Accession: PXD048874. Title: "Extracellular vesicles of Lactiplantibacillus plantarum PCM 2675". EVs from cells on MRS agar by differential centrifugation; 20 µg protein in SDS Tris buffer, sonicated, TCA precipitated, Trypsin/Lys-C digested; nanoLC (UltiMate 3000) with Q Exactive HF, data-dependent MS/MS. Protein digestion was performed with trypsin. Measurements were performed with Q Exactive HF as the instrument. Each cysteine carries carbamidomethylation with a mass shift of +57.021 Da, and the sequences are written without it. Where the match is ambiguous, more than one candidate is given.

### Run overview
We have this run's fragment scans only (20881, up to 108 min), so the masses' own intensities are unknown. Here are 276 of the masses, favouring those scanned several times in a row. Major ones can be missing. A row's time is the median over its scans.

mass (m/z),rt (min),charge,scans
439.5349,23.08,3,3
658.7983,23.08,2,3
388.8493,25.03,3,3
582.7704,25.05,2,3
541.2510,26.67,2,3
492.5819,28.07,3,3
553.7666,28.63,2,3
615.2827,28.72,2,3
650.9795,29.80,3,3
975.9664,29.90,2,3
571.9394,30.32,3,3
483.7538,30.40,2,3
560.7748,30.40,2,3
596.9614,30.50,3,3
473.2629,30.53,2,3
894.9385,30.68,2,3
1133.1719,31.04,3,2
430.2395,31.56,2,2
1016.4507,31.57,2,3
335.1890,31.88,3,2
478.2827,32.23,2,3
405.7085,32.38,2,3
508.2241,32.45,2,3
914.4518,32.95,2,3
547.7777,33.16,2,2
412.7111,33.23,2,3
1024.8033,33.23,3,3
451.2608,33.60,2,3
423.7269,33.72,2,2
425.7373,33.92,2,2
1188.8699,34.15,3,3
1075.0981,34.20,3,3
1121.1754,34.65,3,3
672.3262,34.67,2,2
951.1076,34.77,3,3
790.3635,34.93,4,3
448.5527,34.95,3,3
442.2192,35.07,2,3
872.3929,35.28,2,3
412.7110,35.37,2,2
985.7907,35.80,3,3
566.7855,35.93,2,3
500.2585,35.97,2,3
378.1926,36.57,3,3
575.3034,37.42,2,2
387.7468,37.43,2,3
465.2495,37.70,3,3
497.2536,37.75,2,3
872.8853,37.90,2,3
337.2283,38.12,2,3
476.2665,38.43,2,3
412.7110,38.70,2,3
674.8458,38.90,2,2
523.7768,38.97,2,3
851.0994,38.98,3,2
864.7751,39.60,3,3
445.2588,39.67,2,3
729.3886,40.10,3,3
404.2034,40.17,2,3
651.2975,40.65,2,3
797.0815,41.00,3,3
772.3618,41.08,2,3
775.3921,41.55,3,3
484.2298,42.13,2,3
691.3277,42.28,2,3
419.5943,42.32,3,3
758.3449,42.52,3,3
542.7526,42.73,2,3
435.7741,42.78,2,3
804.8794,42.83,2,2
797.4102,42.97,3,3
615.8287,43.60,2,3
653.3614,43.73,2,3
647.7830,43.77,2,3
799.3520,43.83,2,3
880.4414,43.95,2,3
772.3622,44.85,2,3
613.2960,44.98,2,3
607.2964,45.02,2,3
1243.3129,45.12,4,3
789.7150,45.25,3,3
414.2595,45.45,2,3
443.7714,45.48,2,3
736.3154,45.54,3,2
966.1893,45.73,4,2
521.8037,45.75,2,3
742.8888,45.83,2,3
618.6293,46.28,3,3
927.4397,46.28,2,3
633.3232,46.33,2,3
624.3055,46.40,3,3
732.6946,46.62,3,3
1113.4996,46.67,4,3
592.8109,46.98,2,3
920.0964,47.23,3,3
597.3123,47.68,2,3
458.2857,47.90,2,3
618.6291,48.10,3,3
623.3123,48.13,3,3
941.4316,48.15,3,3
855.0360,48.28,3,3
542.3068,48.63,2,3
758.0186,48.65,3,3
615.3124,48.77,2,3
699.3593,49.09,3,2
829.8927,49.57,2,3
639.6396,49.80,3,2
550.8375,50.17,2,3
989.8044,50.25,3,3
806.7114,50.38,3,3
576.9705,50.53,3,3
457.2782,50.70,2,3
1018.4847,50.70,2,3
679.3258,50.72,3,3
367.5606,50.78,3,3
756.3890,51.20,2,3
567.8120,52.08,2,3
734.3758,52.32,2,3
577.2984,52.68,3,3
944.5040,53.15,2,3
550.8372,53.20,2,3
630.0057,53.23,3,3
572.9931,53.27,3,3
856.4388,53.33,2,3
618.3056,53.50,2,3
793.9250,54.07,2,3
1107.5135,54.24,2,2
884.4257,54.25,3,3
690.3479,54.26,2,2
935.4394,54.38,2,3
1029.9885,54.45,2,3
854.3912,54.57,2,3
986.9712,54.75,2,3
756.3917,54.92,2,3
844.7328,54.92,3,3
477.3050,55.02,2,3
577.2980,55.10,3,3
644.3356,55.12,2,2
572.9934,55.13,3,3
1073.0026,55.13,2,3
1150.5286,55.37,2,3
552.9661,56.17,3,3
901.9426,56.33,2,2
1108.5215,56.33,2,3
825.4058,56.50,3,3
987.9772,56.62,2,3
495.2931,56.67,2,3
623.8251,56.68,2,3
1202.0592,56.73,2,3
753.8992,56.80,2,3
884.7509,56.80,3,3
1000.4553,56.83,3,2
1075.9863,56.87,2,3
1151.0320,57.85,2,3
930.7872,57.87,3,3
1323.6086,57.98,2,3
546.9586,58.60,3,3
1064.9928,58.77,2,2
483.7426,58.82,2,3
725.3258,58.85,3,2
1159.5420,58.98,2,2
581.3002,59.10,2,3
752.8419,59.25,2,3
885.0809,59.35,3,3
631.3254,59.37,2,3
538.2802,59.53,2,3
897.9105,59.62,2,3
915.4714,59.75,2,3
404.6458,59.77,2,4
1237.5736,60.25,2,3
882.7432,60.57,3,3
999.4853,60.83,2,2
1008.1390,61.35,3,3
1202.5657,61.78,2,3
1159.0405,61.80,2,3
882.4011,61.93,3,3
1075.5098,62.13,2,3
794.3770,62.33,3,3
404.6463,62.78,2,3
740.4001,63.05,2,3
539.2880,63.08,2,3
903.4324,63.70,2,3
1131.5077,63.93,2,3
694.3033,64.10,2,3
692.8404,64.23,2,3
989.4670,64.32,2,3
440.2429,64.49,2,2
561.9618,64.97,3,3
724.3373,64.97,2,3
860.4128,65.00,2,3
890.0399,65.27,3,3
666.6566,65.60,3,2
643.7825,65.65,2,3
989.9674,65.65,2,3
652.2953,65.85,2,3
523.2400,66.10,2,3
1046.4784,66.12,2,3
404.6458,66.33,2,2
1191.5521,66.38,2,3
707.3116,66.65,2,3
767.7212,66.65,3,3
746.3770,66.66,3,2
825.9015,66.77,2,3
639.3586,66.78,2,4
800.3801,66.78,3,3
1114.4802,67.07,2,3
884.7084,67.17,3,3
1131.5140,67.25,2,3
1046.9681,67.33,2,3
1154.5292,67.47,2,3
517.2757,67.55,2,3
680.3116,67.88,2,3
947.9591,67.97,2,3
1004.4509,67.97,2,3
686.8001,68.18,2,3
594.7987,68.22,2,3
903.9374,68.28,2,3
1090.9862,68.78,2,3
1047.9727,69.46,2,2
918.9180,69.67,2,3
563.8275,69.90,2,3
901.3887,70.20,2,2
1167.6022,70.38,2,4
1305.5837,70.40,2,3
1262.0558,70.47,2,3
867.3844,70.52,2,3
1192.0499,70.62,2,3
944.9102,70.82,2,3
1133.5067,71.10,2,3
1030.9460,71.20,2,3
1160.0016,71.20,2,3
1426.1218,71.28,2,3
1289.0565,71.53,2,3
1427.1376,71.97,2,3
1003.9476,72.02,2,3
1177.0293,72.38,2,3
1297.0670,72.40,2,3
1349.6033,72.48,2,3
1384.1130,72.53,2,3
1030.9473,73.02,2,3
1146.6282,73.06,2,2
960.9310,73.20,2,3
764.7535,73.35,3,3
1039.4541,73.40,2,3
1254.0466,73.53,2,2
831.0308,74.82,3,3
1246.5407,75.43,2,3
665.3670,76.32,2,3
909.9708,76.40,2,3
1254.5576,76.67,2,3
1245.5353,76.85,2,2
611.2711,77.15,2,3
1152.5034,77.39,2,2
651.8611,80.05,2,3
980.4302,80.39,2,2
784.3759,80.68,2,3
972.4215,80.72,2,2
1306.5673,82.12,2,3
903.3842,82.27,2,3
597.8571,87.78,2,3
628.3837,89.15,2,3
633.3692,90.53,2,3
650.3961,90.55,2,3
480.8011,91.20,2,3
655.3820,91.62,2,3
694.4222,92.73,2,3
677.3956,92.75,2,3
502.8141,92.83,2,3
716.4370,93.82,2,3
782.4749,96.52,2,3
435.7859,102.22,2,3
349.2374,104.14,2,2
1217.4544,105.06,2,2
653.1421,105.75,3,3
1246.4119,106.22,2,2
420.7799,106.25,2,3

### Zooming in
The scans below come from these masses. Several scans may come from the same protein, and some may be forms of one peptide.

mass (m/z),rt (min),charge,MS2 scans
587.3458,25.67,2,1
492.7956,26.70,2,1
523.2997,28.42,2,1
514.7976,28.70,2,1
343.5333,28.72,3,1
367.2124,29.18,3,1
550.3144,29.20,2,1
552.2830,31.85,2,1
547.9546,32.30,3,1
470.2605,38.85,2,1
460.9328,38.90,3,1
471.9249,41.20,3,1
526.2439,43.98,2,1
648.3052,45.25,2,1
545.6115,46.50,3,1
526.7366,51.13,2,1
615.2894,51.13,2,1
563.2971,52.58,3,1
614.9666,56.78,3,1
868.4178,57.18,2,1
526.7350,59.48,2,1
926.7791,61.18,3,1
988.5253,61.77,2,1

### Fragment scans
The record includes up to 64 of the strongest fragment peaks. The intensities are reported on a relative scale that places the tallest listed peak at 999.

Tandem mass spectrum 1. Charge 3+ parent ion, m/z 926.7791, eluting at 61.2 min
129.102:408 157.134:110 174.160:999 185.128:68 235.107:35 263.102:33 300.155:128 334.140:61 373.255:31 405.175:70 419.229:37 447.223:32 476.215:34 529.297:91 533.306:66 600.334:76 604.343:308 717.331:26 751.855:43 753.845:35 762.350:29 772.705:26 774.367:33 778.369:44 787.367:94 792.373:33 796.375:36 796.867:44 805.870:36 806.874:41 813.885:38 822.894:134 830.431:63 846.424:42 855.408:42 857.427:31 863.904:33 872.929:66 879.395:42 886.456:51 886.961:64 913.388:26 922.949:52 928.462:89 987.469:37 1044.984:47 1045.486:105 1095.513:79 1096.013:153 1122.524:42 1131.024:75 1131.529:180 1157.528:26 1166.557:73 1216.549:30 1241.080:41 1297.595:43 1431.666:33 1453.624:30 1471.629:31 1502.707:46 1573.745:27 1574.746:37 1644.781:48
Marked peaks: 157.134 a2, 185.128 b2, 300.155 b3, 334.140 internal DFA, 373.255 y3, 405.175 internal DFAA, 419.229 a4, 447.223 b4, 751.855 y13^2+, 778.369 y14-H2O^2+, 813.885 y15-H2O^2+, 822.894 y15^2+, 922.949 y17^2+, 987.469 y18^2+, 1044.984 y19^2+, 1045.486 y19^2+ M+1, 1095.513 y20^2+, 1096.013 y20^2+ M+1, 1122.524 y21-NH3^2+, 1131.024 y21^2+, 1131.529 y21^2+ M+1, 1166.557 y22^2+, 1297.595 y24^2+, 1431.666 y12, 1502.707 y13, 1573.745 y14, 1574.746 y14 M+1, 1644.781 y15
Matches:
- AIDFAATDETVAAADNDQDDKLDVVR (confidence 0.90)
From: Ribosome hibernation promoting factor (raiA, A0A241RMV1, Lactiplantibacillus pentosus)

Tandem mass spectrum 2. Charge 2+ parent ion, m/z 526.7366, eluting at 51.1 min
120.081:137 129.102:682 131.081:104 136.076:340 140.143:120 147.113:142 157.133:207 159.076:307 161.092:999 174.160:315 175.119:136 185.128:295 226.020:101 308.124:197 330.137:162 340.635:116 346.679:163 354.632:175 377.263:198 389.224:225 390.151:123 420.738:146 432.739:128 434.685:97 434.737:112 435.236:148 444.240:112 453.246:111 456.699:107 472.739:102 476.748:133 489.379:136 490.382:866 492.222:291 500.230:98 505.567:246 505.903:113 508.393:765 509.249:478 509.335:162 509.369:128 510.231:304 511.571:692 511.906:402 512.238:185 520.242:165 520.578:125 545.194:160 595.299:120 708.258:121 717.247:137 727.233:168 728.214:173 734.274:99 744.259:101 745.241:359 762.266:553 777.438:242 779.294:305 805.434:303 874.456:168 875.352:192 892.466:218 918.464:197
Marked peaks: 136.076 immonium Y, 161.092 y2, 545.194 b5, 708.258 b6, 762.266 b7-NH3, 779.294 b7, 875.352 b8-NH3
Matches:
- NN[Deamidated]NNSYALAA (confidence 0.45)
- NNNN[Deamidated]SYALAA (confidence 0.25)
- NNN[Deamidated]NSYALAA (confidence 0.20)
- N[Deamidated]NNNSYALAA (confidence 0.10)
The doubt is over which residue is modified.
From: Proteolysis tag peptide encoded by tmRNA Lacto_plant_CNRZ21 (tmRNA Lacto_plant_CNRZ21, V6CIM4, Lactiplantibacillus plantarum)

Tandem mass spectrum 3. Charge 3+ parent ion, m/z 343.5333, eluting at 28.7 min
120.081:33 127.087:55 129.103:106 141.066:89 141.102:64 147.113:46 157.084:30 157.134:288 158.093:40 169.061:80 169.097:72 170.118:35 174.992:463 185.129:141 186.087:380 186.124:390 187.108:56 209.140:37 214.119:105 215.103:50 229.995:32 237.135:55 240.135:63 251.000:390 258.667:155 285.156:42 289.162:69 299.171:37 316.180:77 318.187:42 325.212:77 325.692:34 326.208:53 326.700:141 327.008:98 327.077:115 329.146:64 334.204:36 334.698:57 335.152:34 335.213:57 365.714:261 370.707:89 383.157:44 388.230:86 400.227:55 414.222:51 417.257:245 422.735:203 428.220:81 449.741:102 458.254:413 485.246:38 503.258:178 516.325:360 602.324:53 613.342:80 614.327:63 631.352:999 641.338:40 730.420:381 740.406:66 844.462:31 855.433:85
Marked peaks: 129.103 y1-H2O, 147.113 y1, 157.134 a2, 158.093 internal AN-CO, 185.129 b2, 186.087 internal AN, 186.124 internal NV-CO, 187.108 internal VD-CO, 214.119 internal NV, 215.103 internal VD, 258.667 y4^2+, 285.156 internal ANV, 299.171 b3, 316.180 y5^2+, 329.146 internal NVD, 365.714 y6^2+, 400.227 y3-NH3, 414.222 y7-NH3^2+, 417.257 y3, 422.735 y7^2+, 449.741 y8-NH3^2+, 458.254 y8^2+, 485.246 internal DVNR, 516.325 y4, 613.342 y5-H2O, 614.327 y5-NH3, 631.352 y5, 730.420 y6, 844.462 y7
Matches:
- LANVDVNRK (confidence 0.99)
From: Large ribosomal subunit protein bL20 (rplT, Q88WU6, Lactiplantibacillus plantarum)

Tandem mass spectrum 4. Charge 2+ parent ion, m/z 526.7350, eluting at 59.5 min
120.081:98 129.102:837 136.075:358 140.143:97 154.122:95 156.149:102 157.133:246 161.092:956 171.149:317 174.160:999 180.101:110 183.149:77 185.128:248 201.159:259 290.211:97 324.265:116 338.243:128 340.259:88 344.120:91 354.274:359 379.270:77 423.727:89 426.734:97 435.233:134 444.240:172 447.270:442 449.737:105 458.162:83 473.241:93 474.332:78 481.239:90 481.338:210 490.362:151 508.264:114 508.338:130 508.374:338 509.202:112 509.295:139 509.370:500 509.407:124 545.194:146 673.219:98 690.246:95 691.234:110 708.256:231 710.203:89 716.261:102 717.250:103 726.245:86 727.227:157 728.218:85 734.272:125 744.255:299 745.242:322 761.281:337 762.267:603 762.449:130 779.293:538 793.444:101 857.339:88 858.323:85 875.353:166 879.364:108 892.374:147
Marked peaks: 136.075 immonium Y, 161.092 y2, 344.120 b3, 458.162 b4, 545.194 b5, 690.246 b6-H2O, 691.234 b6-NH3, 708.256 b6, 761.281 b7-H2O, 762.267 b7-NH3, 779.293 b7, 875.353 b8-NH3, 892.374 b8
Matches:
- NN[Deamidated]NNSYALAA (confidence 0.50)
- N[Deamidated]NNNSYALAA (confidence 0.25)
- NNN[Deamidated]NSYALAA (confidence 0.20)
The doubt is over which residue is modified.
From: Proteolysis tag peptide encoded by tmRNA Lacto_plant_CNRZ21 (tmRNA Lacto_plant_CNRZ21, V6CIM4, Lactiplantibacillus plantarum)

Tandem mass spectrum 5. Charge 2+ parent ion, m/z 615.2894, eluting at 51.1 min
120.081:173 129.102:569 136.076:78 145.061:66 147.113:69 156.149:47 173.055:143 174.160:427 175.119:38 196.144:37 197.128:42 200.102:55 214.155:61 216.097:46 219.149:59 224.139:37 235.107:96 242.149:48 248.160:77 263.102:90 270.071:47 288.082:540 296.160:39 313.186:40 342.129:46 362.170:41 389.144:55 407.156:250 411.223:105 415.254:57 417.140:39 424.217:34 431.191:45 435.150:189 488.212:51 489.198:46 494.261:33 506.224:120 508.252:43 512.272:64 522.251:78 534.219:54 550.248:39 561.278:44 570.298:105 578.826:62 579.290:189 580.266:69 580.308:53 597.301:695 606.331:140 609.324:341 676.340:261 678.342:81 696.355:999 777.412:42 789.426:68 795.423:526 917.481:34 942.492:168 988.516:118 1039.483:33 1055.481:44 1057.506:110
Marked peaks: 120.081 immonium F, 129.102 y1-H2O, 136.076 immonium Y, 145.061 a2, 147.113 y1, 173.055 b2, 235.107 internal DF-CO, 248.160 y2, 263.102 internal DF, 270.071 b3-H2O, 288.082 b3, 296.160 y5-H2O^2+, 362.170 internal DFV, 407.156 a4, 411.223 y3, 417.140 b4-H2O, 435.150 b4, 494.261 y4-H2O, 506.224 a5, 512.272 y4, 534.219 b5, 609.324 y5, 678.342 y6-H2O, 696.355 y6, 777.412 y7-H2O, 795.423 y7, 942.492 y8
Matches:
- N[Deamidated]GDFVSPTYTK (confidence 0.98)
From: LTA synthase family protein (ltaS, A0A166F2R4, Lactiplantibacillus plantarum)

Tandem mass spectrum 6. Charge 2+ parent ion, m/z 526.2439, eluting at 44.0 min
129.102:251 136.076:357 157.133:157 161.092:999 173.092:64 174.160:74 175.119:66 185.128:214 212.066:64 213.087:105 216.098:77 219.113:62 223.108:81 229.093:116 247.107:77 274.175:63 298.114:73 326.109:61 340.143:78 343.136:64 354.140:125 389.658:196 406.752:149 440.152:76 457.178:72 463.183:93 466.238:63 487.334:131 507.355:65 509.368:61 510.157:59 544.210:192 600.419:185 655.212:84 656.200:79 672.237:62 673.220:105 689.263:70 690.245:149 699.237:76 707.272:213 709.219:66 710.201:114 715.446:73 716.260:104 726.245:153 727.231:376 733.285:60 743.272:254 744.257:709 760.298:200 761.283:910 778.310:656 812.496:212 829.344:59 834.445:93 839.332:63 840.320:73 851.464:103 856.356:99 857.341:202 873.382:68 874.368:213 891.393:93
Marked peaks: 136.076 immonium Y, 157.133 internal AL-CO, 161.092 y2, 185.128 internal AL, 212.066 b2-NH3, 229.093 b2, 274.175 y3, 326.109 b3-NH3, 343.136 b3, 440.152 b4-NH3, 457.178 b4, 544.210 b5, 689.263 b6-H2O, 690.245 b6-NH3, 707.272 b6, 760.298 b7-H2O, 761.283 b7-NH3, 778.310 b7, 873.382 b8-H2O, 874.368 b8-NH3, 891.393 b8
Matches:
- NNNNSYALAA (confidence 0.99)
From: Proteolysis tag peptide encoded by tmRNA Lacto_plant_CNRZ21 (tmRNA Lacto_plant_CNRZ21, V6CIM4, Lactiplantibacillus plantarum)

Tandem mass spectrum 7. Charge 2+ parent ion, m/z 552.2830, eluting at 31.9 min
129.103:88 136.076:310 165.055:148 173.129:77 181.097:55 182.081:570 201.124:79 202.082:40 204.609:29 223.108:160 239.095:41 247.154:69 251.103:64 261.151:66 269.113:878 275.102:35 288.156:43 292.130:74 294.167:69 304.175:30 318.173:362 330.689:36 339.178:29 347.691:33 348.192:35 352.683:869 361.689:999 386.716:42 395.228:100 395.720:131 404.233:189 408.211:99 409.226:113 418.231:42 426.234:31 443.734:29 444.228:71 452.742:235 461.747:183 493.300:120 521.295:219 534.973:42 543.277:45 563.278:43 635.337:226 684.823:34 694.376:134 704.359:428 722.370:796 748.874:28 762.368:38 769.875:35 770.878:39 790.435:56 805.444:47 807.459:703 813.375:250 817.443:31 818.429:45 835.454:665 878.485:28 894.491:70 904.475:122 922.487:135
Marked peaks: 136.076 immonium Y, 173.129 internal SI-CO, 182.081 y1, 201.124 internal SI, 202.082 internal NS, 251.103 y2-H2O, 261.151 b4^2+, 269.113 y2, 288.156 internal SIS, 294.167 b2, 318.173 b5^2+, 352.683 b6-H2O^2+, 361.689 b6^2+, 408.211 b3, 409.226 b7-H2O^2+, 418.231 b7^2+, 452.742 b8-H2O^2+, 461.747 b8^2+, 493.300 a4, 521.295 b4, 543.277 precursor-H2O^2+, 635.337 b5, 694.376 a6, 704.359 b6-H2O, 722.370 b6, 807.459 a7, 817.443 b7-H2O, 818.429 b7-NH3, 835.454 b7, 894.491 a8, 904.475 b8-H2O, 922.487 b8
Matches:
- RHNINSISY (confidence 0.99)
From: Signal peptidase I (Lp19_0885, A0A0G9FFK7, Lactiplantibacillus plantarum)

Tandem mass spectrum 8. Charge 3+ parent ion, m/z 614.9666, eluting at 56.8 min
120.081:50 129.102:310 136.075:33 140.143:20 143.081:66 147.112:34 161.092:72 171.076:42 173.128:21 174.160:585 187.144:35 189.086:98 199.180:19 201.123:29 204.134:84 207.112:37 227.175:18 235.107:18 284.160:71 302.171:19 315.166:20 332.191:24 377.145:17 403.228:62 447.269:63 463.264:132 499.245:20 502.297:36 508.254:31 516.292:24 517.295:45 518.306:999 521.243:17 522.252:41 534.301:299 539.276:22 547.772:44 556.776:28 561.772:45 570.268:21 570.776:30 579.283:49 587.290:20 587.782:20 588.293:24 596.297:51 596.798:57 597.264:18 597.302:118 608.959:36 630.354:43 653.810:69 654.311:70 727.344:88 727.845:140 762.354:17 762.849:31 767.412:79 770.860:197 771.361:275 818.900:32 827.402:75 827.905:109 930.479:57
Marked peaks: 120.081 immonium F, 129.102 y1-H2O, 136.075 immonium Y, 147.112 y1, 161.092 a2, 171.076 b2-H2O, 189.086 b2, 204.134 y2, 284.160 b3-H2O, 302.171 b3, 315.166 y3-NH3, 332.191 y3, 377.145 internal FDN, 403.228 y4, 502.297 y5, 539.276 y9^2+, 587.782 y10-NH3^2+, 596.297 y10^2+, 596.798 y10^2+ M+1, 608.959 precursor-NH3^3+, 630.354 y6, 653.810 y11^2+, 654.311 y11^2+ M+1, 727.344 y12^2+, 727.845 y12^2+ M+1, 762.354 y13-NH3^2+, 762.849 y13-NH3^2+ M+1, 767.412 y7, 770.860 y13^2+, 771.361 y13^2+ M+1, 827.402 y14^2+, 827.905 y14^2+ M+1, 930.479 y8
Matches:
- STLSFDNFYHQVAQGK selected as M+1 (confidence 0.99)
From: LTA synthase family protein (ltaS, A0A166F2R4, Lactiplantibacillus plantarum)

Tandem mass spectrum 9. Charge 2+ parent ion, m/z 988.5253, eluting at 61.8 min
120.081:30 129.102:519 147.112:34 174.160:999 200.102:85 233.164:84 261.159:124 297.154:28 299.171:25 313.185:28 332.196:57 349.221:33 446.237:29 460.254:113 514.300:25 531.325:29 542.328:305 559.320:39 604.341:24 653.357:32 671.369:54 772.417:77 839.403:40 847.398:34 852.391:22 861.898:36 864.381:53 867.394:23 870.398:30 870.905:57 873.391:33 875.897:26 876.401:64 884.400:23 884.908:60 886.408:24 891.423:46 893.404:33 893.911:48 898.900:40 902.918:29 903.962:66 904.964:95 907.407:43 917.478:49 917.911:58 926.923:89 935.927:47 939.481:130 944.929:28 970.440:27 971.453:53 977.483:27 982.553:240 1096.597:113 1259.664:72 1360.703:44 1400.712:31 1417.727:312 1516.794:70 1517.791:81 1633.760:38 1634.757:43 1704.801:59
Marked peaks: 120.081 immonium F, 129.102 y1-H2O, 147.112 y1, 233.164 a2, 261.159 b2, 297.154 internal PAQ, 299.171 internal AQV, 313.185 internal IAQ, 332.196 b3, 460.254 b4, 531.325 a5, 542.328 y5, 559.320 b5, 653.357 y6-H2O, 671.369 y6, 772.417 y7, 982.553 y9, 1096.597 y10, 1259.664 y11, 1360.703 y12, 1400.712 y13-NH3, 1417.727 y13, 1516.794 y14, 1517.791 y14 M+1
Matches:
- FIAQVGTYNPLTEPAQVK (confidence 0.99)
From: Small ribosomal subunit protein bS16 (rpsP, Q88WJ5, Lactiplantibacillus plantarum)

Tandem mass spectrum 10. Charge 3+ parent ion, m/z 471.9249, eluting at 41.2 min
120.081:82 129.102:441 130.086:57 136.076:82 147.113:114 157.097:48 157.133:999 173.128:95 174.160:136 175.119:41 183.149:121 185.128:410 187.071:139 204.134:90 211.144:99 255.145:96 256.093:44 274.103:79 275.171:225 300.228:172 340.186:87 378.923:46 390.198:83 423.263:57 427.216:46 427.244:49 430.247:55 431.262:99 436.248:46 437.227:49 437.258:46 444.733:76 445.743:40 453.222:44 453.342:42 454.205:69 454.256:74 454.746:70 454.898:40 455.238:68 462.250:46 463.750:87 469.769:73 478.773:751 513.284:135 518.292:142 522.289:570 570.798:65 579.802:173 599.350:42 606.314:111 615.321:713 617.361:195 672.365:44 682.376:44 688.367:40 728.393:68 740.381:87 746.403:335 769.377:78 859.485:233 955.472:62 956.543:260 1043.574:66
Marked peaks: 129.102 y1-H2O, 130.086 y1-NH3, 147.113 y1, 157.133 a2, 183.149 internal PL-CO, 185.128 b2, 187.071 internal AD, 204.134 y2, 211.144 internal PL, 256.093 internal ADS-H2O, 274.103 internal ADS, 275.171 y3, 340.186 internal PLE, 390.198 y4, 427.216 internal SPLE, 430.247 y8^2+, 469.769 y9-H2O^2+, 478.773 y9^2+, 513.284 y10-H2O^2+, 518.292 y5, 522.289 y10^2+, 570.798 y11-H2O^2+, 579.802 y11^2+, 599.350 y6-H2O, 606.314 y12-H2O^2+, 615.321 y12^2+, 617.361 y6, 682.376 internal PLEVKD, 728.393 y7-H2O, 746.403 y7, 859.485 y8, 956.543 y9, 1043.574 y10
Matches:
- ALADSPLEVKDAGK (confidence 0.99)
From: Oxidoreductase (Lp19_1871, A0A0G9GPN4, Lactiplantibacillus plantarum)

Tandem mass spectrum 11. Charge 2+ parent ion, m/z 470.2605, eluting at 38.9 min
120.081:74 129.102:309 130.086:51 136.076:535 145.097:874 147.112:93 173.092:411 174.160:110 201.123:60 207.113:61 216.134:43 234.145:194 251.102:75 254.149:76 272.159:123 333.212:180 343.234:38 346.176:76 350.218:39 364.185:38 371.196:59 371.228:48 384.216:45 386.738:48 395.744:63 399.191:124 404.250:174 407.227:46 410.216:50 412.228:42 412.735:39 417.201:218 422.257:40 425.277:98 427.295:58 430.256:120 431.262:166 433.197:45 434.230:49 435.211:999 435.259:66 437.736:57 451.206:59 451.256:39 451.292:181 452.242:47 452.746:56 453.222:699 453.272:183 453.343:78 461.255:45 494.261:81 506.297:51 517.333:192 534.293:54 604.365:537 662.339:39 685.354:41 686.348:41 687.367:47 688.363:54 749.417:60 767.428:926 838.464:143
Marked peaks: 129.102 y1-H2O, 130.086 y1-NH3, 136.076 immonium Y, 145.097 a2, 147.112 y1, 173.092 b2, 201.123 internal SL, 216.134 y2-H2O, 234.145 y2, 251.102 internal YS, 254.149 internal SLA-H2O, 272.159 internal SLA, 333.212 y3, 346.176 internal YSL-H2O, 364.185 internal YSL, 371.228 internal SLAV, 384.216 y7^2+, 404.250 y4, 461.255 precursor-H2O^2+, 517.333 y5, 604.365 y6, 688.363 b7-H2O, 749.417 y7-H2O, 767.428 y7, 838.464 y8
Matches:
- TAYSLAVSK (confidence 0.99)
From: DUF5590 domain-containing protein (C6Y08_14385, A0A241RKH8, Lactiplantibacillus pentosus)

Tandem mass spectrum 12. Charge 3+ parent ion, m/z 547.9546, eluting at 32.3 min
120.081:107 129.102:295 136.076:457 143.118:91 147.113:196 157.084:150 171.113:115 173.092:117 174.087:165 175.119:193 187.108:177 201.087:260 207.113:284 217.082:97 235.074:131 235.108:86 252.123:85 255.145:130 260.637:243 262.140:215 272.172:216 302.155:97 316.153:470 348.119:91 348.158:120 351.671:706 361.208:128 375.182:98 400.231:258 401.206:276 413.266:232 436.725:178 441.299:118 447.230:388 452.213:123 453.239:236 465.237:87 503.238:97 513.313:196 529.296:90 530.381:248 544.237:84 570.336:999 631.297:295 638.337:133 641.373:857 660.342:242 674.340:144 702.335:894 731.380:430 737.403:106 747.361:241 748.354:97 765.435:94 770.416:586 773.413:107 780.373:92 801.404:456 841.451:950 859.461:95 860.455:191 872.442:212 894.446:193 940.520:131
Marked peaks: 143.118 internal AV-CO, 171.113 internal AV, 173.092 internal AE-CO, 175.119 y1, 201.087 internal AE, 252.123 b4^2+, 255.145 y2-NH3, 272.172 y2, 316.153 b5^2+, 351.671 b6^2+, 375.182 b3, 400.231 y3, 401.206 b7^2+, 436.725 b8^2+, 503.238 b4, 513.313 y4, 570.336 y5, 631.297 b5, 638.337 b6-CH4SO, 641.373 y6, 674.340 a6, 702.335 b6, 737.403 b7-CH4SO, 770.416 y7, 773.413 a7, 801.404 b7, 841.451 y8, 872.442 b8, 940.520 y9
Matches:
- RAM[Oxidation]QQAVAEAGIQPR (confidence 0.99)
From: 3-oxoacyl-[acyl-carrier-protein] synthase 2 (NAB2_1082, A0AAQ0YB17, Lactiplantibacillus plantarum)

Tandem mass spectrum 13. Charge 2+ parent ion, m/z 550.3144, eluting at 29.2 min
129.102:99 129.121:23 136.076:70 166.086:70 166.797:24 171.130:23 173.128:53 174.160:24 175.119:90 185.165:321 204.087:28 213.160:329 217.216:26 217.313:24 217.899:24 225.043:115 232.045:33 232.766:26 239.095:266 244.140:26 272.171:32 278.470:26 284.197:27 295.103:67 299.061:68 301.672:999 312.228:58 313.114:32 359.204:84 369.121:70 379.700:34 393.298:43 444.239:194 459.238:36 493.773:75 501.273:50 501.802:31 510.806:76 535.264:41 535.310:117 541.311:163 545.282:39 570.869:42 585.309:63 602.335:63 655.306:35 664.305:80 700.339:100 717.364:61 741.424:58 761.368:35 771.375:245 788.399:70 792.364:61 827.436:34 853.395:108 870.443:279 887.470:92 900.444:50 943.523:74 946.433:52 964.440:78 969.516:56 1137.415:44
Marked peaks: 175.119 y1, 185.165 a2, 213.160 b2, 244.140 internal SR, 272.171 y2, 301.672 y5^2+, 312.228 b3, 359.204 y3, 444.239 y8^2+, 493.773 y9^2+, 541.311 precursor-H2O^2+, 585.309 y5-NH3, 602.335 y5, 700.339 y6-NH3, 717.364 y6, 741.424 b7, 771.375 y7-NH3, 788.399 y7, 870.443 y8-NH3, 887.470 y8, 969.516 y9-NH3
Matches:
- IVVADSRSPR (confidence 0.99)
From: Small ribosomal subunit protein bS16 (rpsP, Q88WJ5, Lactiplantibacillus plantarum)

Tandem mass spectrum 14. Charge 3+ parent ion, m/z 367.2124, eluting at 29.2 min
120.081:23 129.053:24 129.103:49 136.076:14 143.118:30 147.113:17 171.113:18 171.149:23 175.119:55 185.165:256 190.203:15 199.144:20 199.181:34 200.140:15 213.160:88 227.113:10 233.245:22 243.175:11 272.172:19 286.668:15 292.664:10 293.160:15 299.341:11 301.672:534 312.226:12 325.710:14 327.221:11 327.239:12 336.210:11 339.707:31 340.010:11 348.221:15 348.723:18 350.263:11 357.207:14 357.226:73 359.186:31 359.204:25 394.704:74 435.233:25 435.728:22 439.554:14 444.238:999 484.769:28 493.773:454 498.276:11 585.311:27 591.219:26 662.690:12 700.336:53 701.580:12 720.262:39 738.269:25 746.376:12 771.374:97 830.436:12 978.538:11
Same neutral mass as scan 13, in a different charge state and at about the same time. Recurring here: that scan's b2, b3, y1, y2, y3, y5^2+, y8^2+ and y9^2+.
Marked peaks: 143.118 internal VA-CO, 171.113 internal VA, 171.149 internal VV-CO, 175.119 y1, 185.165 a2, 199.144 internal VV, 213.160 b2, 272.172 y2, 292.664 y5-H2O^2+, 293.160 y5-NH3^2+, 301.672 y5^2+, 312.226 b3, 359.186 y6^2+, 359.204 y3, 394.704 y7^2+, 435.233 y8-H2O^2+, 435.728 y8-NH3^2+, 444.238 y8^2+, 484.769 y9-H2O^2+, 493.773 y9^2+, 498.276 y4-NH3, 585.311 y5-NH3, 700.336 y6-NH3, 771.374 y7-NH3
Matches:
- IVVADSRSPR (confidence 0.99)
From: Small ribosomal subunit protein bS16 (rpsP, Q88WJ5, Lactiplantibacillus plantarum)

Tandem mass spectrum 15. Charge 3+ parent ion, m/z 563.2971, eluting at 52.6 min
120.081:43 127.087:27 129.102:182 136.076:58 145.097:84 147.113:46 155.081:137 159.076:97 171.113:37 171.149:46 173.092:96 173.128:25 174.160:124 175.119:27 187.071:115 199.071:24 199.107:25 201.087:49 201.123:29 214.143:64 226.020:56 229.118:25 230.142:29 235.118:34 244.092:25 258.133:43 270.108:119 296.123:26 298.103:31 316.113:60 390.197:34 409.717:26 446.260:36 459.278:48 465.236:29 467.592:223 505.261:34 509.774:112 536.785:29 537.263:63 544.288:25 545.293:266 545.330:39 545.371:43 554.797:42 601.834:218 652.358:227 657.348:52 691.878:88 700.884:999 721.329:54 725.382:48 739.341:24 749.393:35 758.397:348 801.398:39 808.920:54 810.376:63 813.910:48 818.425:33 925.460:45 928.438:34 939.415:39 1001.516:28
Marked peaks: 120.081 immonium F, 145.097 a2, 155.081 b2-H2O, 159.076 internal AS, 171.113 internal PT-CO, 173.092 b2, 173.128 internal SL-CO, 175.119 y1, 199.107 internal PT, 201.123 internal SL, 230.142 y3^2+, 270.108 b3-H2O, 409.717 y6^2+, 459.278 y3, 467.592 y12^3+, 509.774 y8^2+, 536.785 y9-NH3^2+, 545.293 y9^2+, 601.834 y10^2+, 652.358 y11^2+, 691.878 y12-H2O^2+, 700.884 y12^2+, 749.393 y13-H2O^2+, 758.397 y13^2+, 801.398 y6-NH3, 808.920 y14^2+, 818.425 y6, 1001.516 y8-NH3
Matches:
- ATDPTLASLPFDRQR (confidence 0.99)
From: 3-oxoacyl-[acyl-carrier-protein] synthase 2 (NAB2_1082, A0AAQ0YB17, Lactiplantibacillus plantarum)

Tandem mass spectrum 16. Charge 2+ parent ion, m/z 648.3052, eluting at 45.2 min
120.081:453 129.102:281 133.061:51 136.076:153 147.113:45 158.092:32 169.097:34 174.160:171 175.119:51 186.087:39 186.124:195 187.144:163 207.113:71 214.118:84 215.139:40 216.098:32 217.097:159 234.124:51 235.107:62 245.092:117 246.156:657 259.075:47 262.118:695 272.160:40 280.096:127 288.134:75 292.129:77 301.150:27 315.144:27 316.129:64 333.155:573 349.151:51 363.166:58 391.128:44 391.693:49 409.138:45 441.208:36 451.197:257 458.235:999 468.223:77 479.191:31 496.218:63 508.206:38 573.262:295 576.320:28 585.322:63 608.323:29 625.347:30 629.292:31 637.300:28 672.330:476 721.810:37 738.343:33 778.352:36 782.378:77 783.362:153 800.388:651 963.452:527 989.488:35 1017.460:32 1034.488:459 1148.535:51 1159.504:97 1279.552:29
Marked peaks: 120.081 immonium F, 136.076 immonium Y, 158.092 y1-NH3, 175.119 y1, 186.087 internal NA, 207.113 internal AY-CO, 234.124 a2, 235.107 internal AY, 245.092 b2-NH3, 246.156 y2, 262.118 b2, 292.129 internal YQ, 315.144 b3-H2O, 316.129 b3-NH3, 333.155 b3, 349.151 internal NAY, 363.166 internal AYQ, 391.693 y7-H2O^2+, 441.208 y4-NH3, 458.235 y4, 468.223 a4, 479.191 b4-NH3, 496.218 b4, 573.262 y5, 672.330 y6, 782.378 y7-H2O, 783.362 y7-NH3, 800.388 y7, 963.452 y8, 1017.460 y9-NH3, 1034.488 y9, 1148.535 y10
Matches:
- FNAYQVDPDAR (confidence 0.99)
From: Signal peptidase I (Lp19_0885, A0A0G9FFK7, Lactiplantibacillus plantarum)

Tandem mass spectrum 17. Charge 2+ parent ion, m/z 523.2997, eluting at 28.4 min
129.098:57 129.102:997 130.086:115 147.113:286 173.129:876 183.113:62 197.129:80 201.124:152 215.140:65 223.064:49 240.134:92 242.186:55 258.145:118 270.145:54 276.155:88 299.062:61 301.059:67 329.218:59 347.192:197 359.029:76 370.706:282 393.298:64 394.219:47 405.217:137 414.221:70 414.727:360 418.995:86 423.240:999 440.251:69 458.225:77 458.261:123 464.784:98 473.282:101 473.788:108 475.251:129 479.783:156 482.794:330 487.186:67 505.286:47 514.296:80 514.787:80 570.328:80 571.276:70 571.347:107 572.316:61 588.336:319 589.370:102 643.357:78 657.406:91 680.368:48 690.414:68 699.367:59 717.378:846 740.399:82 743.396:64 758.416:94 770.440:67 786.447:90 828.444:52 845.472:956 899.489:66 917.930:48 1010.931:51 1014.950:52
Marked peaks: 129.102 y1-H2O, 130.086 y1-NH3, 147.113 y1, 173.129 a2, 183.113 b2-H2O, 201.124 b2, 242.186 internal LK, 258.145 y2-H2O, 276.155 y2, 329.218 b3, 347.192 y3, 414.727 y7-NH3^2+, 423.240 y7^2+, 440.251 b4-H2O, 458.225 y4-NH3, 458.261 b4, 475.251 y4, 479.783 y8^2+, 514.296 precursor-H2O^2+, 514.787 precursor-NH3^2+, 570.328 y5-H2O, 571.347 b5, 588.336 y5, 699.367 y6-H2O, 717.378 y6, 770.440 b7, 828.444 y7-NH3, 845.472 y7, 899.489 b8
Matches:
- SLKEIQAEK (confidence 0.99)
From: LTA synthase family protein (ltaS, A0A166F2R4, Lactiplantibacillus plantarum)

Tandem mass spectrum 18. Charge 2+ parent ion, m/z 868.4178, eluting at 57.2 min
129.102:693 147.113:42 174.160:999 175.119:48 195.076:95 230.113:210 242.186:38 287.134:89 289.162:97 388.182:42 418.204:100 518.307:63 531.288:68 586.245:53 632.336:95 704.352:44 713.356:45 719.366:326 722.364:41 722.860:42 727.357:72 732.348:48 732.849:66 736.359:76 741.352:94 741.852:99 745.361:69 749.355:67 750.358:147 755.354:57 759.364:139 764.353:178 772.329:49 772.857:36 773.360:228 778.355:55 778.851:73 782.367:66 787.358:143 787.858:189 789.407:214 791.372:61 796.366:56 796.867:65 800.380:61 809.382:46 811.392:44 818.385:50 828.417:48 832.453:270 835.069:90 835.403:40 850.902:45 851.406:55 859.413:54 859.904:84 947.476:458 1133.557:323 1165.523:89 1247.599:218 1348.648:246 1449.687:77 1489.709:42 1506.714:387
Marked peaks: 175.119 y1, 230.113 b2, 287.134 b3, 289.162 y2, 388.182 b4, 418.204 y3, 531.288 y4, 586.245 b6-NH3, 632.336 y5, 719.366 y6, 772.329 b7-NH3, 809.382 y14-NH3^2+, 832.453 y7, 859.413 precursor-H2O^2+, 859.904 precursor-NH3^2+, 947.476 y8, 1133.557 y9, 1247.599 y10, 1348.648 y11, 1449.687 y12, 1506.714 y13
Matches:
- TQGTTNWDLSTLENR (confidence 0.99)
From: Signal peptidase I (Lp19_0885, A0A0G9FFK7, Lactiplantibacillus plantarum)

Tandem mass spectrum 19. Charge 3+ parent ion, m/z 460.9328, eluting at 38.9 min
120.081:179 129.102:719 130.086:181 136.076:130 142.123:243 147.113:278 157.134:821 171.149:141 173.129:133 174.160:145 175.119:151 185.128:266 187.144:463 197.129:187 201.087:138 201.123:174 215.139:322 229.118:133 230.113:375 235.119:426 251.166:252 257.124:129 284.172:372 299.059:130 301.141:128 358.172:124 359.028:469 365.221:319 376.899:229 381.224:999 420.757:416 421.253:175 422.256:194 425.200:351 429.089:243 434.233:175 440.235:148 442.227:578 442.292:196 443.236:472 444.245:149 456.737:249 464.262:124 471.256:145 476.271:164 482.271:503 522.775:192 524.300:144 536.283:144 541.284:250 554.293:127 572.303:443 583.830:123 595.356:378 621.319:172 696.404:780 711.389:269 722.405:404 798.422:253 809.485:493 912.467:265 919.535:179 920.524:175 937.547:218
Marked peaks: 129.102 y1-H2O, 130.086 y1-NH3, 147.113 y1, 187.144 a2, 197.129 b2-H2O, 215.139 b2, 284.172 y2, 358.172 internal TQQ, 381.224 y3, 444.245 b4, 464.262 y4-H2O, 471.256 internal TQQL, 482.271 y4, 524.300 y9-H2O^2+, 554.293 b5-H2O, 572.303 b5, 583.830 y10^2+, 595.356 y5, 696.404 y6, 809.485 y7, 919.535 y8-H2O, 920.524 y8-NH3, 937.547 y8
Matches:
- ITTQQLTITPHK (confidence 0.99)
From: Uncharacterized protein (Nizo2260_2775, A0AB34Y446, Lactiplantibacillus plantarum)

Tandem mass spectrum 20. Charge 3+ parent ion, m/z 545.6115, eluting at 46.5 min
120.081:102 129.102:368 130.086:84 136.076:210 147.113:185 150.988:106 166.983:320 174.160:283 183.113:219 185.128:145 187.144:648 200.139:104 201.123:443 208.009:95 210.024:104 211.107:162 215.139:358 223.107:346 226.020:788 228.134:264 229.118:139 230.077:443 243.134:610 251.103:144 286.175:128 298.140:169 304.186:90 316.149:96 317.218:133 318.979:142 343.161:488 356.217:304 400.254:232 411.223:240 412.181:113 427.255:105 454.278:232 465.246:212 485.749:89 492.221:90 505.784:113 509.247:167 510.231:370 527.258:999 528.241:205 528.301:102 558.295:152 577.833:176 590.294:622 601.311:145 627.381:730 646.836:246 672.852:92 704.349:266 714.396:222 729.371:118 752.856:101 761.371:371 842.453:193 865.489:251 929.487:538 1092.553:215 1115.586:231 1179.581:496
Marked peaks: 129.102 y1-H2O, 130.086 y1-NH3, 136.076 immonium Y, 147.113 y1, 200.139 a2, 211.107 b2-NH3, 228.134 b2, 298.140 internal DIS-H2O, 316.149 internal DIS, 317.218 y3, 343.161 b3, 454.278 y4, 465.246 y8^2+, 558.295 y10-CH4SO^2+, 590.294 y10^2+, 601.311 y5, 646.836 y11^2+, 704.349 y12^2+, 714.396 y6, 729.371 y13-CH4SO^2+, 752.856 y13-NH3^2+, 761.371 y13^2+, 842.453 y7, 865.489 y8-CH4SO, 929.487 y8, 1092.553 y9, 1115.586 y10-CH4SO, 1179.581 y10
Matches:
- INDISYSQLM[Oxidation]HGLK (confidence 0.99)
From: Large ribosomal subunit protein bL20 (rplT, Q88WU6, Lactiplantibacillus plantarum)

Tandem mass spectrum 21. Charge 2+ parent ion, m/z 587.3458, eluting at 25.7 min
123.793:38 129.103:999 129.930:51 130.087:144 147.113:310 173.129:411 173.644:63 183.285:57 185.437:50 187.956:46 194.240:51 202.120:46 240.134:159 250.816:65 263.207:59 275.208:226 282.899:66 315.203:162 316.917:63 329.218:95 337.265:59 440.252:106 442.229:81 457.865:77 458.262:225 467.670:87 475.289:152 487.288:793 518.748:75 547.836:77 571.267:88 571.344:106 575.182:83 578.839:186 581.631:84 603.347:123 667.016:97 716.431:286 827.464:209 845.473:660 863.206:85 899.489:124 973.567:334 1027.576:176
Relative to scan 17, this peptide measures about 128.09 Da heavier. Recurring here: that scan's b3, b4, b5, b8 and y1. Moved by the same mass: scan 17's y3 to 475.289 (y4 here), y4 to 603.347 (y5 here), y5 to 716.431 (y6 here), y6 to 845.473 (y7 here), y7 to 973.567 (y8 here).
Marked peaks: 129.103 y1-H2O, 130.087 y1-NH3, 147.113 y1, 173.129 a2, 275.208 y2, 329.218 b3, 440.252 b4-H2O, 442.229 internal EIQA, 458.262 b4, 475.289 y4, 487.288 y8^2+, 571.344 b5, 578.839 precursor-NH3^2+, 603.347 y5, 716.431 y6, 827.464 y7-H2O, 845.473 y7, 899.489 b8, 973.567 y8, 1027.576 b9
Matches:
- SLKEIQAEKK (confidence 0.99)
From: LTA synthase family protein (ltaS, A0A166F2R4, Lactiplantibacillus plantarum)

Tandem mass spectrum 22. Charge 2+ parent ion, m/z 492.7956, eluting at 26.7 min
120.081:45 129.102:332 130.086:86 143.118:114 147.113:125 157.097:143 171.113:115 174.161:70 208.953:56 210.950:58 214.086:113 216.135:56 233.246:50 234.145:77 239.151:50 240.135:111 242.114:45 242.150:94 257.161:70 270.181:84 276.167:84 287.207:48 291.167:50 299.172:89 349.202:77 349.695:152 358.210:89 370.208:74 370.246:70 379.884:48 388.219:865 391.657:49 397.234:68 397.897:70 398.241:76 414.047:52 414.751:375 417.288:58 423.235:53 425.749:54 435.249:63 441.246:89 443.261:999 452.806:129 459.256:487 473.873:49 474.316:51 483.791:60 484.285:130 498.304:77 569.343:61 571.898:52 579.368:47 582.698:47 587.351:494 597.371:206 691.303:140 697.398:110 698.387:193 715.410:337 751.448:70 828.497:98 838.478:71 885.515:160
Marked peaks: 129.102 a2, 130.086 y1-NH3, 143.118 internal GL-CO, 147.113 y1, 157.097 b2, 171.113 internal GL, 216.135 y2-H2O, 234.145 y2, 242.114 internal PGS, 242.150 internal LQ, 257.161 internal QK, 270.181 b3, 291.167 y3, 299.172 internal GLQ, 349.202 y7-H2O^2+, 349.695 y7-NH3^2+, 358.210 y7^2+, 370.208 y4-H2O, 370.246 a4, 388.219 y4, 398.241 b4, 414.751 y8^2+, 441.246 y5-H2O, 443.261 y9^2+, 459.256 y5, 483.791 precursor-H2O^2+, 484.285 precursor-NH3^2+, 569.343 y6-H2O, 579.368 b6-H2O, 587.351 y6, 597.371 b6, 697.398 y7-H2O, 698.387 y7-NH3, 715.410 y7, 751.448 b8, 828.497 y8, 838.478 b9, 885.515 y9
Matches:
- VGLQKAPGSK (confidence 0.99)
From: Phosphate acetyltransferase (Lp19_2213, A0A166KHH0, Lactiplantibacillus plantarum)

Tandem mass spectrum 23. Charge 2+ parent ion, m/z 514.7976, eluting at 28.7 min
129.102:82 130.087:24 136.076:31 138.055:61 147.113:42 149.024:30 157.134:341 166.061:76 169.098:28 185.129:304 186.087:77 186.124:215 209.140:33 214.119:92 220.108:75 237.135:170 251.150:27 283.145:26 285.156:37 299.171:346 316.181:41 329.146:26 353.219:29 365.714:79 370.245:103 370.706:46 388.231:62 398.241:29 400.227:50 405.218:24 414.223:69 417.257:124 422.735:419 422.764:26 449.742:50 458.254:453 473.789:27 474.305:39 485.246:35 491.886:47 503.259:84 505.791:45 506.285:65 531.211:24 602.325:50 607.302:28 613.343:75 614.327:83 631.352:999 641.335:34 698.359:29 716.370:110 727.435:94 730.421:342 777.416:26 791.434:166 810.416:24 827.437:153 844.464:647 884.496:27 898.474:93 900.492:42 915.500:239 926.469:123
Same neutral mass as scan 3, in a different charge state and at about the same time. The peaks in common include scan 3's y3, y5, y5^2+, y6, y6^2+, y7, y7^2+ and y8^2+.
Marked peaks: 129.102 y1-H2O, 130.087 y1-NH3, 147.113 y1, 157.134 a2, 185.129 b2, 186.087 internal AN, 186.124 internal NV-CO, 214.119 internal NV, 285.156 internal ANV, 299.171 b3, 316.181 y5^2+, 329.146 internal NVD, 365.714 y6^2+, 370.245 a4, 398.241 b4, 400.227 y3-NH3, 414.223 y7-NH3^2+, 417.257 y3, 422.735 y7^2+, 449.742 y8-NH3^2+, 458.254 y8^2+, 485.246 internal DVNR, 505.791 precursor-H2O^2+, 506.285 precursor-NH3^2+, 613.343 y5-H2O, 614.327 y5-NH3, 631.352 y5, 730.421 y6, 827.437 y7-NH3, 844.464 y7, 898.474 y8-NH3, 915.500 y8
Matches:
- LANVDVNRK (confidence 0.99)
From: Large ribosomal subunit protein bL20 (rplT, Q88WU6, Lactiplantibacillus plantarum)

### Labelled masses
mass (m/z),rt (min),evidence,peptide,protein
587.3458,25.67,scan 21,SLKEIQAEKK,ltaS
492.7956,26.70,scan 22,VGLQKAPGSK,Phosphate acetyltransferase (A0A166KHH0)
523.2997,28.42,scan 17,SLKEIQAEK,ltaS
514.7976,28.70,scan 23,LANVDVNRK,rplT
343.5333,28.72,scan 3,LANVDVNRK,rplT
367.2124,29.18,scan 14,IVVADSRSPR,rpsP
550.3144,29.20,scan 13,IVVADSRSPR,rpsP
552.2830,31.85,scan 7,RHNINSISY,Signal peptidase I (A0A0G9FFK7)
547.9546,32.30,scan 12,RAM[Oxidation]QQAVAEAGIQPR,3-oxoacyl-[acyl-carrier-protein] synthase 2 (A0AAQ0YB17)
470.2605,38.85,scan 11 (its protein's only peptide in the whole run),TAYSLAVSK,DUF5590 domain-containing protein (A0A241RKH8) (rests on one peptide)
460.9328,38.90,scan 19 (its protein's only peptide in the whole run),ITTQQLTITPHK,Uncharacterized protein (A0AB34Y446) (rests on one peptide)
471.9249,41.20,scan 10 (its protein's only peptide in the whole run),ALADSPLEVKDAGK,Oxidoreductase (A0A0G9GPN4) (rests on one peptide)
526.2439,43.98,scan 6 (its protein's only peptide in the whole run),NNNNSYALAA,Proteolysis tag peptide encoded by tmRNA Lacto_plant_CNRZ21 (V6CIM4) (rests on one peptide)
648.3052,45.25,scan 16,FNAYQVDPDAR,Signal peptidase I (A0A0G9FFK7)
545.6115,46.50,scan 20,INDISYSQLM[Oxidation]HGLK,rplT
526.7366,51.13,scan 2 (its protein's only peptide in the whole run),NN[Deamidated]NNSYALAA (site uncertain),Proteolysis tag peptide encoded by tmRNA Lacto_plant_CNRZ21 (V6CIM4) (rests on one peptide)
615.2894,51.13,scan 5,N[Deamidated]GDFVSPTYTK,ltaS
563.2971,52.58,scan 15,ATDPTLASLPFDRQR,3-oxoacyl-[acyl-carrier-protein] synthase 2 (A0AAQ0YB17)
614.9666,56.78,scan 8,STLSFDNFYHQVAQGK selected as M+1,ltaS
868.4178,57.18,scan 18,TQGTTNWDLSTLENR,Signal peptidase I (A0A0G9FFK7)
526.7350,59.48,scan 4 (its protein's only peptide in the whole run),NN[Deamidated]NNSYALAA (site uncertain),Proteolysis tag peptide encoded by tmRNA Lacto_plant_CNRZ21 (V6CIM4) (rests on one peptide)
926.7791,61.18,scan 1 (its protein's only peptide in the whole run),AIDFAATDETVAAADNDQDDKLDVVR,raiA (rests on one peptide)
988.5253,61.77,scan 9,FIAQVGTYNPLTEPAQVK,rpsP

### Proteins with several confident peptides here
- Scans 3, 20 and 23: 2 peptides of Large ribosomal subunit protein bL20 (rplT, Q88WU6, Lactiplantibacillus plantarum). These scans cover residues 71-93 of its 118 residues.
- Scans 5, 8, 17 and 21: 4 peptides of LTA synthase family protein (ltaS, A0A166F2R4, Lactiplantibacillus plantarum). These scans cover residues 289-304, 570-580 and 654-663 of its 701 residues.
- Scans 7, 16 and 18: 3 peptides of Signal peptidase I (Lp19_0885, A0A0G9FFK7, Lactiplantibacillus plantarum). These scans cover residues 65-75, 118-132 and 187-195 of its 195 residues.
- Scans 9, 13 and 14: 2 peptides of Small ribosomal subunit protein bS16 (rpsP, Q88WJ5, Lactiplantibacillus plantarum). These scans cover residues 20-29 and 33-50 of its 90 residues.
- Scans 12 and 15: 2 peptides of 3-oxoacyl-[acyl-carrier-protein] synthase 2 (NAB2_1082, A0AAQ0YB17, Lactiplantibacillus plantarum). These scans cover residues 211-225 and 280-294 of its 410 residues.